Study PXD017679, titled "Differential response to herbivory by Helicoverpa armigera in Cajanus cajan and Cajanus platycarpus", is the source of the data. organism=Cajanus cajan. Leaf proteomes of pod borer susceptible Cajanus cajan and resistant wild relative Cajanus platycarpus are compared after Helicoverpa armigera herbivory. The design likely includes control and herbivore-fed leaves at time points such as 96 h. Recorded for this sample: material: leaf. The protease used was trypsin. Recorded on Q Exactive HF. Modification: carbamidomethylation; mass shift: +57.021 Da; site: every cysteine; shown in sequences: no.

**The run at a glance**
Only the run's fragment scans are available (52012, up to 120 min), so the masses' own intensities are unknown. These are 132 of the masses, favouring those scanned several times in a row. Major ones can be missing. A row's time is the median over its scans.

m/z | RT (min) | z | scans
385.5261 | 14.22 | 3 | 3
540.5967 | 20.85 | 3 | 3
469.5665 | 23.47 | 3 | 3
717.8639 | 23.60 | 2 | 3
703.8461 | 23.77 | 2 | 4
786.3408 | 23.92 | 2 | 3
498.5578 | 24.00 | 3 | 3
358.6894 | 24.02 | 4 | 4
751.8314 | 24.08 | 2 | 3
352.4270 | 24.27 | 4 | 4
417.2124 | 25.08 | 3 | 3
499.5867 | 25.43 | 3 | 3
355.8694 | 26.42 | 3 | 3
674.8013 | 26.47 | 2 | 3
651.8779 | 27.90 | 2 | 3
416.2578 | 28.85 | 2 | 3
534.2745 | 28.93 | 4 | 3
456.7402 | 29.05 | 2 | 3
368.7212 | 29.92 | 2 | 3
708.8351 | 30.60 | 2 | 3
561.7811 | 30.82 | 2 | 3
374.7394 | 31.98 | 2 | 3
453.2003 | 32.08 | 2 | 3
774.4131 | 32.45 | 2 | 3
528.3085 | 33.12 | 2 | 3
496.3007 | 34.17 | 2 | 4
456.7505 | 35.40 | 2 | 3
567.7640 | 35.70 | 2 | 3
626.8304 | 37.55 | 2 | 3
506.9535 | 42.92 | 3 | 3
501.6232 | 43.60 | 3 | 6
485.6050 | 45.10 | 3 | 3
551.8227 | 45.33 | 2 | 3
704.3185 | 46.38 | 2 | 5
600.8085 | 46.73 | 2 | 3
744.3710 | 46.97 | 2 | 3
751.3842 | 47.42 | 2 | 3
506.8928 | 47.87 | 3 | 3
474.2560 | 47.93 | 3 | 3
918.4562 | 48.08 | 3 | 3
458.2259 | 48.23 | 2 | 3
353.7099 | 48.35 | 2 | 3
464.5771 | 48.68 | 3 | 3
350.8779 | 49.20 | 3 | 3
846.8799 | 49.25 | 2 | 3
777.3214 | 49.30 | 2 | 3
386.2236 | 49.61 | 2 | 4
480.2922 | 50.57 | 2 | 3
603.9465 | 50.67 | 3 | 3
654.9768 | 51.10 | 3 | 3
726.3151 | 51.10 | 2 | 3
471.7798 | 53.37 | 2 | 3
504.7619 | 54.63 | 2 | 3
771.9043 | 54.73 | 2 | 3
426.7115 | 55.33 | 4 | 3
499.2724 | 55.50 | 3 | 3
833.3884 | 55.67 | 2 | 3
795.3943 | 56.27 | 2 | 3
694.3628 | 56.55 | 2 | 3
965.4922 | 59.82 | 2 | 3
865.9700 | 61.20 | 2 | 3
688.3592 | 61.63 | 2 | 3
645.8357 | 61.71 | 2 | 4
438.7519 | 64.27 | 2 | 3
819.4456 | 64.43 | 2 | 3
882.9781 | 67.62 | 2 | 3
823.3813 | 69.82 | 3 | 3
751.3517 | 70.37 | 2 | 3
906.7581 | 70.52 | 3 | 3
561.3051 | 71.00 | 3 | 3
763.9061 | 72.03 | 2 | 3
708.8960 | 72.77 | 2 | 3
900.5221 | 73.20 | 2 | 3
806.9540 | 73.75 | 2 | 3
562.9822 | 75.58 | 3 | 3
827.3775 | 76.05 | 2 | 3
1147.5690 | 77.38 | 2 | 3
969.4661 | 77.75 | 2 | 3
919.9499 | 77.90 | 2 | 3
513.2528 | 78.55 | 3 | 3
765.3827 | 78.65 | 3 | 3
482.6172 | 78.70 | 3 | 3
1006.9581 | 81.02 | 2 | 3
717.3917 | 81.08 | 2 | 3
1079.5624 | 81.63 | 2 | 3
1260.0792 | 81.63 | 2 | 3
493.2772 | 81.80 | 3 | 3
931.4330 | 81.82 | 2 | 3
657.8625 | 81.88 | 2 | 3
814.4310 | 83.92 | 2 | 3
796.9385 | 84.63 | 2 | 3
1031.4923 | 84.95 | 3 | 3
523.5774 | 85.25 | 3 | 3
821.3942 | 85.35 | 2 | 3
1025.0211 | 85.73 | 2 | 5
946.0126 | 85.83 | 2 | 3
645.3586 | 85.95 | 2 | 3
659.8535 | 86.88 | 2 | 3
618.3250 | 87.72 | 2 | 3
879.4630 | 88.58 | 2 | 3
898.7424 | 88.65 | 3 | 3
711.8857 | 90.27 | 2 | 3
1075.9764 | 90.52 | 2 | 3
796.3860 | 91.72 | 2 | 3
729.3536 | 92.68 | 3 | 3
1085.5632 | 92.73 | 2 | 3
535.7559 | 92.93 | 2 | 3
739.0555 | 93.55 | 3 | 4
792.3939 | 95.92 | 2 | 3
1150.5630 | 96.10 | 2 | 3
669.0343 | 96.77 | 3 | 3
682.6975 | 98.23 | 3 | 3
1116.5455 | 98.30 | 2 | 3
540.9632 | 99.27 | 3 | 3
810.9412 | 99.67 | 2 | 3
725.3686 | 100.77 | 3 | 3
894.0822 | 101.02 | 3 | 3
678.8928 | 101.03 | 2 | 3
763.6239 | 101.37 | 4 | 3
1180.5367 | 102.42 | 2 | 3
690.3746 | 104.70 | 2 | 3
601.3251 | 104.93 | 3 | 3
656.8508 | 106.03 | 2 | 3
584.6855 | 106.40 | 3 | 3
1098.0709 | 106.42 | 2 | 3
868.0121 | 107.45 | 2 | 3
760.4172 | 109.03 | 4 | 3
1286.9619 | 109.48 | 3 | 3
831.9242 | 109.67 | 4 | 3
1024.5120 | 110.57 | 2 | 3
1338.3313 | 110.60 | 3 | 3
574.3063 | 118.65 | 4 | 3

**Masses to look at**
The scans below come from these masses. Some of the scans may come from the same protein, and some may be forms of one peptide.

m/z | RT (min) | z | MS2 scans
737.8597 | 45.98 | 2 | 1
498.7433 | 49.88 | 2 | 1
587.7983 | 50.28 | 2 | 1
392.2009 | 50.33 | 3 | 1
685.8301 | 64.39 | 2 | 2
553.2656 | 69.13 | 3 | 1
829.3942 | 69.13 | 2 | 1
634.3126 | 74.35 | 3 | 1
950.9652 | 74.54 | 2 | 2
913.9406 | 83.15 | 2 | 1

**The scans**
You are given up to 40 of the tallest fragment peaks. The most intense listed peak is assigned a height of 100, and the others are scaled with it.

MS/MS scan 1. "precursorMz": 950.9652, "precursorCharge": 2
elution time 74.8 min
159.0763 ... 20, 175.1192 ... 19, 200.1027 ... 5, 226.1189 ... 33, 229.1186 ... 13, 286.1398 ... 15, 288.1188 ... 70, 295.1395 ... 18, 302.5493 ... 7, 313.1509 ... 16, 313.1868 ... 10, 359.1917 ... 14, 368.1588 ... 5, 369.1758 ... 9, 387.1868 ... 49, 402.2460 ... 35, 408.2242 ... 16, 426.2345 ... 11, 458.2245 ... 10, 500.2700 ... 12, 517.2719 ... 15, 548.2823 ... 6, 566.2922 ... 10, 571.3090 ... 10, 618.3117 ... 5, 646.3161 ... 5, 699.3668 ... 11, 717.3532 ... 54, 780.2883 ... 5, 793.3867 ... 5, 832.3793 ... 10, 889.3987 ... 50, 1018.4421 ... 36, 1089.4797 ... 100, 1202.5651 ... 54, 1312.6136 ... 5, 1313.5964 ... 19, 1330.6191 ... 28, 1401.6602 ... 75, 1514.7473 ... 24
Top hit: TGEVIAQIAEGDAEDINR
Conf.: 99%
Source protein: aldehyde dehydrogenase (NAD(+)) (KK1_046552, A0A151QQW4)
Marked peaks:
- 159.0763: b2
- 175.1192: y1
- 200.1027: int AQ
- 229.1186: int EV
- 286.1398: int GEV
- 288.1188: b3
- 313.1868: int IAQ
- 359.1917: a4
- 369.1758: b4-H2O
- 387.1868: b4
- 402.2460: y3
- 500.2700: b5
- 517.2719: y4
- 571.3090: b6
- 646.3161: y5
- 699.3668: b7
- 717.3532: y6
- 832.3793: y7
- 889.3987: y8
- 1018.4421: y9
- 1089.4797: y10
- 1202.5651: y11
- 1312.6136: y12-H2O
- 1313.5964: y12-NH3
- 1330.6191: y12
- 1401.6602: y13
- 1514.7473: y14

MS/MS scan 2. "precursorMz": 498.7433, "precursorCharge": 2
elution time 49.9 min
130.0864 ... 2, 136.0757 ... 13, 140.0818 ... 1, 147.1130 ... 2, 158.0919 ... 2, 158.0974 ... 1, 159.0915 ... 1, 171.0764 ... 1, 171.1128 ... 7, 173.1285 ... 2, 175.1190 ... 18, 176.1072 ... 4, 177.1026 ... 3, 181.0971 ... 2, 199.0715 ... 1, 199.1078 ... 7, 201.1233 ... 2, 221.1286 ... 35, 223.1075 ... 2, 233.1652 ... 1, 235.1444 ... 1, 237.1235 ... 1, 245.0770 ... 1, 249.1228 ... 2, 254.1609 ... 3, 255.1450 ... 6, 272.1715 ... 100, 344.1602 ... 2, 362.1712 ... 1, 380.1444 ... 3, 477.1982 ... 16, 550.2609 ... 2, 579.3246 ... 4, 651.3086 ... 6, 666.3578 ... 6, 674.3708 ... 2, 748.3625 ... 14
Top hit: TFPTYDPR
Conf.: 99%
Source protein: aldehyde dehydrogenase (NAD(+)) (KK1_046552, A0A151QQW4)
Marked peaks:
- 136.0757: imm(Y)
- 158.0919: y1-NH3
- 171.1128: int PT-CO
- 175.1190: y1
- 181.0971: int PT-H2O
- 199.1078: int PT
- 221.1286: a2
- 249.1228: b2
- 254.1609: y2-H2O
- 255.1450: y2-NH3
- 272.1715: y2
- 344.1602: int PTY-H2O
- 362.1712: int PTY
- 380.1444: int TYD
- 477.1982: int PTYD
- 550.2609: y4
- 651.3086: y5
- 748.3625: y6

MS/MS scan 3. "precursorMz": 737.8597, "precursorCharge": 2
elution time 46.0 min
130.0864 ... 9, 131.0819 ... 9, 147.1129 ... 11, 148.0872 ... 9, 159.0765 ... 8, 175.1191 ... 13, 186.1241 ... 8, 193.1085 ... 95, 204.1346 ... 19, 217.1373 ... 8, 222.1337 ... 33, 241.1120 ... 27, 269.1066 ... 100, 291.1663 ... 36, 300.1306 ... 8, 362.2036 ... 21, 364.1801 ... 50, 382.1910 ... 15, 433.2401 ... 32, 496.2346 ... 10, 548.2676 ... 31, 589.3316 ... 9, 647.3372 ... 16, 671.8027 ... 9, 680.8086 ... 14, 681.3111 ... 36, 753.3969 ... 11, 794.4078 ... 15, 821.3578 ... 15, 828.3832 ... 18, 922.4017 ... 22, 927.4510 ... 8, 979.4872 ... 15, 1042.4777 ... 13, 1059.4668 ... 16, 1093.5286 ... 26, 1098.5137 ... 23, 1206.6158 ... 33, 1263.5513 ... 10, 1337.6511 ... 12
Top hit: HMINGQFVDAASGK
Conf.: 99%
Source protein: aldehyde dehydrogenase (NAD(+)) (KK1_046552, A0A151QQW4)
Marked peaks:
- 130.0864: y1-NH3
- 131.0819: int AS-CO
- 147.1129: y1
- 159.0765: int AS
- 186.1241: y2-H2O
- 204.1346: y2
- 241.1120: a2
- 269.1066: b2
- 291.1663: y3
- 300.1306: int NGQ
- 362.2036: y4
- 364.1801: b3-H2O
- 382.1910: b3
- 433.2401: y5
- 496.2346: b4
- 548.2676: y6
- 647.3372: y7
- 681.3111: b6
- 794.4078: y8
- 828.3832: b7
- 927.4510: b8
- 979.4872: y10
- 1042.4777: b9
- 1093.5286: y11
- 1206.6158: y12
- 1337.6511: y13

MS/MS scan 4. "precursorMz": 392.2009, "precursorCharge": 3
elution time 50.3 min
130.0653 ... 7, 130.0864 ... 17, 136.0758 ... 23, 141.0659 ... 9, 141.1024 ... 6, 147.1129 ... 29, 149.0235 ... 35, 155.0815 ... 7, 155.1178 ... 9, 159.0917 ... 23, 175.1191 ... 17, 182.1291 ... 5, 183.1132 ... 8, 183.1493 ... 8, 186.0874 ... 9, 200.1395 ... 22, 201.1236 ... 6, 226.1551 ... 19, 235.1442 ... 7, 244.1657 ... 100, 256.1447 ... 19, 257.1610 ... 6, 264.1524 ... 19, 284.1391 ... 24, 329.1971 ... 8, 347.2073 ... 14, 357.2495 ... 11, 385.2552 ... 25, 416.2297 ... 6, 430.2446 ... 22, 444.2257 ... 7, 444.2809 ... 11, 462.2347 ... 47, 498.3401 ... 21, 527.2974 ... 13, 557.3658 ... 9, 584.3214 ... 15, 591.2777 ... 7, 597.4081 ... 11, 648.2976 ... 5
Top hit: KAFDEGPWPK
Conf.: 99%
Source protein: aldehyde dehydrogenase (NAD(+)) (KK1_046552, A0A151QQW4)
Marked peaks:
- 130.0864: y1-NH3
- 147.1129: y1
- 155.0815: int GP
- 159.0917: imm(W)
- 182.1291: b2-H2O
- 183.1132: b2-NH3
- 200.1395: b2
- 226.1551: y2-H2O
- 244.1657: y2
- 256.1447: int PW-CO
- 264.1524: y4 2+
- 284.1391: int PW
- 329.1971: b3-H2O
- 347.2073: b3
- 430.2446: y3
- 444.2257: b4-H2O
- 462.2347: b4
- 527.2974: y4
- 584.3214: y5
- 591.2777: b5
- 648.2976: b6

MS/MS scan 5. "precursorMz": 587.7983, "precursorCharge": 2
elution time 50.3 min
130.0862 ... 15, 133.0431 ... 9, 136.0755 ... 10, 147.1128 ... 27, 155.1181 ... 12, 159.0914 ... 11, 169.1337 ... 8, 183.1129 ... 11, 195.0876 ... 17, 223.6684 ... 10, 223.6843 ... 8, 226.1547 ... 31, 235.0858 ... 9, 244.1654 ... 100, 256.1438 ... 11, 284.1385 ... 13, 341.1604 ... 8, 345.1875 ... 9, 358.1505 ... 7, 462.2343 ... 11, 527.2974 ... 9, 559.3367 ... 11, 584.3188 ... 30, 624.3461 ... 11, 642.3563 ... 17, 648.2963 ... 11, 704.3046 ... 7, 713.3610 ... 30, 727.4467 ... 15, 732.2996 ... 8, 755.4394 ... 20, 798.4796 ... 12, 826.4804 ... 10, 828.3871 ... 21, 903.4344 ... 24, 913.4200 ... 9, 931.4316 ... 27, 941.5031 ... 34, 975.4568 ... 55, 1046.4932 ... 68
The same neutral mass as scan 4, in a different charge state and at about the same time. Recurring here: scan 4's b4, b6, y1, y2, y4 and y5.
Top hit: KAFDEGPWPK
Conf.: 99%
Source protein: aldehyde dehydrogenase (NAD(+)) (KK1_046552, A0A151QQW4)
Marked peaks:
- 130.0862: y1-NH3
- 147.1128: y1
- 159.0914: imm(W)
- 183.1129: b2-NH3
- 226.1547: y2-H2O
- 244.1654: y2
- 256.1438: int PW-CO
- 284.1385: int PW
- 341.1604: int GPW
- 462.2343: b4
- 527.2974: y4
- 584.3188: y5
- 648.2963: b6
- 713.3610: y6
- 828.3871: y7
- 903.4344: a8
- 913.4200: b8-H2O
- 931.4316: b8
- 975.4568: y8
- 1046.4932: y9

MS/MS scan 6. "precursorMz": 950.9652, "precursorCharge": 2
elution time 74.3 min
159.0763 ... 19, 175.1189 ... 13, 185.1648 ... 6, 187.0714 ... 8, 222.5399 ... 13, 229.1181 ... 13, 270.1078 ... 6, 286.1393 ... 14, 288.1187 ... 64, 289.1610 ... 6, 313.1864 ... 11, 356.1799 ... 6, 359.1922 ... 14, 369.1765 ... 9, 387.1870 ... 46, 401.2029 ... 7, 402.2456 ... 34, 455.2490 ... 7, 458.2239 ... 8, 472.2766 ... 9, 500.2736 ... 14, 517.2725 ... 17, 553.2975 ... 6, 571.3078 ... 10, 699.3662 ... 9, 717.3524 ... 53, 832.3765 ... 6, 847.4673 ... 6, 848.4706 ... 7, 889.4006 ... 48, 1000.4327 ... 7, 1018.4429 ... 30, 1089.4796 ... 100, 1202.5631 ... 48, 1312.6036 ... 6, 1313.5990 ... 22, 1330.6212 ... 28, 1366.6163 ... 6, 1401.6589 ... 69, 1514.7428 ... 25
The same precursor as scan 1. Shared peaks include scan 1's y7, y8, y9, y10, y11, y12, y13 and y14.
Top hit: TGEVIAQIAEGDAEDINR
Conf.: 99%
Source protein: aldehyde dehydrogenase (NAD(+)) (KK1_046552, A0A151QQW4)
Marked peaks:
- 159.0763: b2
- 175.1189: y1
- 187.0714: int GE
- 229.1181: int EV
- 270.1078: b3-H2O
- 286.1393: int GEV
- 288.1187: b3
- 289.1610: y2
- 313.1864: int IAQ
- 359.1922: a4
- 369.1765: b4-H2O
- 387.1870: b4
- 402.2456: y3
- 472.2766: a5
- 500.2736: b5
- 517.2725: y4
- 553.2975: b6-H2O
- 571.3078: b6
- 699.3662: b7
- 717.3524: y6
- 832.3765: y7
- 889.4006: y8
- 1000.4327: y9-H2O
- 1018.4429: y9
- 1089.4796: y10
- 1202.5631: y11
- 1312.6036: y12-H2O
- 1313.5990: y12-NH3
- 1330.6212: y12
- 1401.6589: y13
- 1514.7428: y14

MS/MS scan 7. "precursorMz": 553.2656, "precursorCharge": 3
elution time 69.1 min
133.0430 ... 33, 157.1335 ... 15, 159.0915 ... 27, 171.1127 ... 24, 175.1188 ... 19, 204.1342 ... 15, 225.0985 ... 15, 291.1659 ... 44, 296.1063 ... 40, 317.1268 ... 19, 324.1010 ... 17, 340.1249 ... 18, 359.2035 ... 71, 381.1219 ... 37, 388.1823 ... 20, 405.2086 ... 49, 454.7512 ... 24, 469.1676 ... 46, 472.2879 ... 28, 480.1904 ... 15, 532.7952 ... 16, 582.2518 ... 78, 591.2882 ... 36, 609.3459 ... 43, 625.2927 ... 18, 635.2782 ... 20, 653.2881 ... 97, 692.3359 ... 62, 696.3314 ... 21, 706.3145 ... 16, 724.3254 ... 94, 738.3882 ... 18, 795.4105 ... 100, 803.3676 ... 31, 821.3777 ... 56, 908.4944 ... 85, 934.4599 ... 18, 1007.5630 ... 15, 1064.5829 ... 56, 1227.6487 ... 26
Top hit: HSDEIAALETWNSGK
Conf.: 99%
Source protein: aldehyde dehydrogenase (NAD(+)) (KK1_046552, A0A151QQW4)
Marked peaks:
- 159.0915: imm(W)
- 204.1342: y2
- 225.0985: b2
- 291.1659: y3
- 340.1249: b3
- 388.1823: y4-NH3
- 405.2086: y4
- 469.1676: b4
- 582.2518: b5
- 591.2882: y5
- 625.2927: a6
- 635.2782: b6-H2O
- 653.2881: b6
- 692.3359: y6
- 696.3314: a7
- 706.3145: b7-H2O
- 724.3254: b7
- 803.3676: y7-H2O
- 821.3777: y7
- 934.4599: y8

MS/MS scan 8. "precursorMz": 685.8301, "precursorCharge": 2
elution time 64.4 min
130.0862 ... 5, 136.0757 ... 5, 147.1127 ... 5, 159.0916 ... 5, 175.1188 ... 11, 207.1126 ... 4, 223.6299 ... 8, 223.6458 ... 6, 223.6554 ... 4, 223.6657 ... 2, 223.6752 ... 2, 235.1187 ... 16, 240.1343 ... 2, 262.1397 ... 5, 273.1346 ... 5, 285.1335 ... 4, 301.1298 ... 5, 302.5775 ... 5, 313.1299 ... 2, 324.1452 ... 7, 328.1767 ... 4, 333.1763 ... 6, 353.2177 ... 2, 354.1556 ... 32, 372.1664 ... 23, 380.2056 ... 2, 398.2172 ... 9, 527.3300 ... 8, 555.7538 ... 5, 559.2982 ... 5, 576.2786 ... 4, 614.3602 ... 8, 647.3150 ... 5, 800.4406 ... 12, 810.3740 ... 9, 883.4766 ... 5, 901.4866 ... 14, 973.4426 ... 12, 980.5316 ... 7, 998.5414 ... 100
Top hit: LFHYYAGWADK
Conf.: 99%
Source protein: aldehyde dehydrogenase (NAD(+)) (KK1_046552, A0A151QQW4)
Marked peaks:
- 130.0862: y1-NH3
- 136.0757: imm(Y)
- 147.1127: y1
- 159.0916: imm(W)
- 262.1397: y2
- 333.1763: y3
- 380.2056: b3-H2O
- 398.2172: b3
- 555.7538: y9 2+
- 576.2786: y5
- 647.3150: y6
- 810.3740: y7
- 973.4426: y8
Likely co-fragmented peptide: SFHPTWSPAAIR (2+), giving y1 175.1188, b3 372.1664, y5 527.3300, y6 614.3602, y7 800.4406, y8 901.4866, y9 998.5414

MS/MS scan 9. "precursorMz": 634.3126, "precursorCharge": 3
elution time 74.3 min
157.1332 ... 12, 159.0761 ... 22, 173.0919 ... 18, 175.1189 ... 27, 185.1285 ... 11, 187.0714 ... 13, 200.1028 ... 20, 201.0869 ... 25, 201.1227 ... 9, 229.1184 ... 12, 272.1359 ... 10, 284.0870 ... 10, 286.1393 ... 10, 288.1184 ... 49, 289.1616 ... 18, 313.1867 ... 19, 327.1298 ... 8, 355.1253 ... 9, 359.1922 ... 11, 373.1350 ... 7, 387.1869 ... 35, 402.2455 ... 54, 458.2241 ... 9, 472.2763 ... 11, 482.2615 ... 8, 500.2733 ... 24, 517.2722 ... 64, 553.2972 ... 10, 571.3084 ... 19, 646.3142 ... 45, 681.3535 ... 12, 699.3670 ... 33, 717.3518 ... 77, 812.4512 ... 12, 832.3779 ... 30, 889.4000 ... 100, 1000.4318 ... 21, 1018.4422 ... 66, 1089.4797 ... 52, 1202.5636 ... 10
Same neutral mass as scan 1, in a different charge state and at about the same time. The peaks in common include scan 1's y4, y5, y6, y7, y8, y9, y10 and y11.
Top hit: TGEVIAQIAEGDAEDINR
Conf.: 99%
Source protein: aldehyde dehydrogenase (NAD(+)) (KK1_046552, A0A151QQW4)
Marked peaks:
- 157.1332: int IA-CO
- 159.0761: b2
- 173.0919: int AE-CO
- 175.1189: y1
- 185.1285: int IA
- 187.0714: int GE
- 200.1028: int AQ
- 201.0869: int AE
- 201.1227: int EV-CO
- 229.1184: int EV
- 272.1359: y2-NH3
- 286.1393: int GEV
- 288.1184: b3
- 289.1616: y2
- 313.1867: int IAQ
- 359.1922: a4
- 373.1350: int AEGD
- 387.1869: b4
- 402.2455: y3
- 472.2763: a5
- 482.2615: b5-H2O
- 500.2733: b5
- 517.2722: y4
- 553.2972: b6-H2O
- 571.3084: b6
- 646.3142: y5
- 681.3535: b7-H2O
- 699.3670: b7
- 717.3518: y6
- 812.4512: b8
- 832.3779: y7
- 889.4000: y8
- 1000.4318: y9-H2O
- 1018.4422: y9
- 1089.4797: y10
- 1202.5636: y11

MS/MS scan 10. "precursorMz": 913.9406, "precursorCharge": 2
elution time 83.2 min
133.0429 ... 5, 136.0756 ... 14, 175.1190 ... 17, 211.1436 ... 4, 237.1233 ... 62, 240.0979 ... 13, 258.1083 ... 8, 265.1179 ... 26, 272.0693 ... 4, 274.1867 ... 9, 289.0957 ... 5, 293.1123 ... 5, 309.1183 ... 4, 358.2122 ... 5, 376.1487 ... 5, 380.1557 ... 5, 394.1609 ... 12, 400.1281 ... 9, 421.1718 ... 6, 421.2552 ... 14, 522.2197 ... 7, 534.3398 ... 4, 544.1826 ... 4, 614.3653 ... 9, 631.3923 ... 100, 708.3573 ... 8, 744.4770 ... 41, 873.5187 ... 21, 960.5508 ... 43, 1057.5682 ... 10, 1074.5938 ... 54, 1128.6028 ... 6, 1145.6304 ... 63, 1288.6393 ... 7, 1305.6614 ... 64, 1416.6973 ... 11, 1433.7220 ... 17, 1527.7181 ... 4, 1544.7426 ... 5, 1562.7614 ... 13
Top hit: TYEQCANSELPLFVR
Conf.: 99%
Source protein: aldehyde dehydrogenase (NAD(+)) (KK1_046552, A0A151QQW4)
Marked peaks:
- 133.0429: imm(C(cam))
- 136.0756: imm(Y)
- 175.1190: y1
- 211.1436: int LP
- 237.1233: a2
- 240.0979: int EQ-H2O
- 258.1083: int EQ
- 265.1179: b2
- 274.1867: y2
- 289.0957: int QC
- 293.1123: int YE
- 358.2122: int PLF
- 376.1487: b3-H2O
- 394.1609: b3
- 421.1718: int YEQ
- 421.2552: y3
- 522.2197: b4
- 534.3398: y4
- 614.3653: y5-NH3
- 631.3923: y5
- 708.3573: y12-H2O 2+
- 744.4770: y6
- 873.5187: y7
- 960.5508: y8
- 1057.5682: y9-NH3
- 1074.5938: y9
- 1128.6028: y10-NH3
- 1145.6304: y10
- 1288.6393: y11-NH3
- 1305.6614: y11
- 1416.6973: y12-NH3
- 1433.7220: y12
- 1544.7426: y13-H2O
- 1562.7614: y13

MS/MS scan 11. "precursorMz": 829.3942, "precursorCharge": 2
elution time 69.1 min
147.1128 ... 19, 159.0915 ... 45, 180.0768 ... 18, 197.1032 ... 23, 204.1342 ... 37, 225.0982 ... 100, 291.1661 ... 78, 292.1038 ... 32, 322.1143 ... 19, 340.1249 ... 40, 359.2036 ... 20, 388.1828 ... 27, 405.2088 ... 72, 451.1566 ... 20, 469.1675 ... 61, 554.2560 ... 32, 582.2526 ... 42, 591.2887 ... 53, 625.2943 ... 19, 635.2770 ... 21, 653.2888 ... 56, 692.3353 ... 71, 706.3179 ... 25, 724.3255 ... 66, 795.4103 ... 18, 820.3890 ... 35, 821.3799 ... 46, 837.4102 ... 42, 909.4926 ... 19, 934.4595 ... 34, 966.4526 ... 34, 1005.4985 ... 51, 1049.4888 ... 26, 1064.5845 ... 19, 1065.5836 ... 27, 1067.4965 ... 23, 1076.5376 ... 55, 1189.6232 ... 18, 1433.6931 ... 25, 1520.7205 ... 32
The same neutral mass as scan 7, at another charge and at about the same time. Recurring here: scan 7's b7, y2, y3, y4, y5, y6, y7 and y8.
Top hit: HSDEIAALETWNSGK
Conf.: 99%
Source protein: aldehyde dehydrogenase (NAD(+)) (KK1_046552, A0A151QQW4)
Marked peaks:
- 147.1128: y1
- 159.0915: imm(W)
- 197.1032: a2
- 204.1342: y2
- 225.0982: b2
- 291.1661: y3
- 322.1143: b3-H2O
- 340.1249: b3
- 388.1828: y4-NH3
- 405.2088: y4
- 451.1566: b4-H2O
- 469.1675: b4
- 554.2560: a5
- 582.2526: b5
- 591.2887: y5
- 625.2943: a6
- 635.2770: b6-H2O
- 653.2888: b6
- 692.3353: y6
- 706.3179: b7-H2O
- 724.3255: b7
- 820.3890: precursor-H2O 2+
- 821.3799: y7
- 837.4102: b8
- 934.4595: y8
- 966.4526: b9
- 1005.4985: y9
- 1049.4888: b10-H2O
- 1067.4965: b10
- 1076.5376: y10
- 1189.6232: y11
- 1433.6931: y13
- 1520.7205: y14

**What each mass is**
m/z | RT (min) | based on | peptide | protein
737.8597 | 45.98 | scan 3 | HMINGQFVDAASGK | aldehyde dehydrogenase (NAD(+)) (A0A151QQW4)
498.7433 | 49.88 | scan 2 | TFPTYDPR | aldehyde dehydrogenase (NAD(+)) (A0A151QQW4)
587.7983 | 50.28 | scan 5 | KAFDEGPWPK | aldehyde dehydrogenase (NAD(+)) (A0A151QQW4)
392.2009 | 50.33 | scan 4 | KAFDEGPWPK | aldehyde dehydrogenase (NAD(+)) (A0A151QQW4)
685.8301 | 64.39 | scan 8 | LFHYYAGWADK | aldehyde dehydrogenase (NAD(+)) (A0A151QQW4)
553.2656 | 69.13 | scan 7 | HSDEIAALETWNSGK | aldehyde dehydrogenase (NAD(+)) (A0A151QQW4)
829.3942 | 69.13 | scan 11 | HSDEIAALETWNSGK | aldehyde dehydrogenase (NAD(+)) (A0A151QQW4)
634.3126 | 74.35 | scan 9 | TGEVIAQIAEGDAEDINR | aldehyde dehydrogenase (NAD(+)) (A0A151QQW4)
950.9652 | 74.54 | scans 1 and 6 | TGEVIAQIAEGDAEDINR | aldehyde dehydrogenase (NAD(+)) (A0A151QQW4)
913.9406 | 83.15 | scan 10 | TYEQCANSELPLFVR | aldehyde dehydrogenase (NAD(+)) (A0A151QQW4)

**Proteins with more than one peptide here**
- Scans 1, 2, 3, 4, 5, 6, 7, 8, 9, 10 and 11: 7 peptides of aldehyde dehydrogenase (NAD(+)) (KK1_046552, A0A151QQW4). These scans cover residues 56-95, 102-111 and 131-171 of its 534 residues.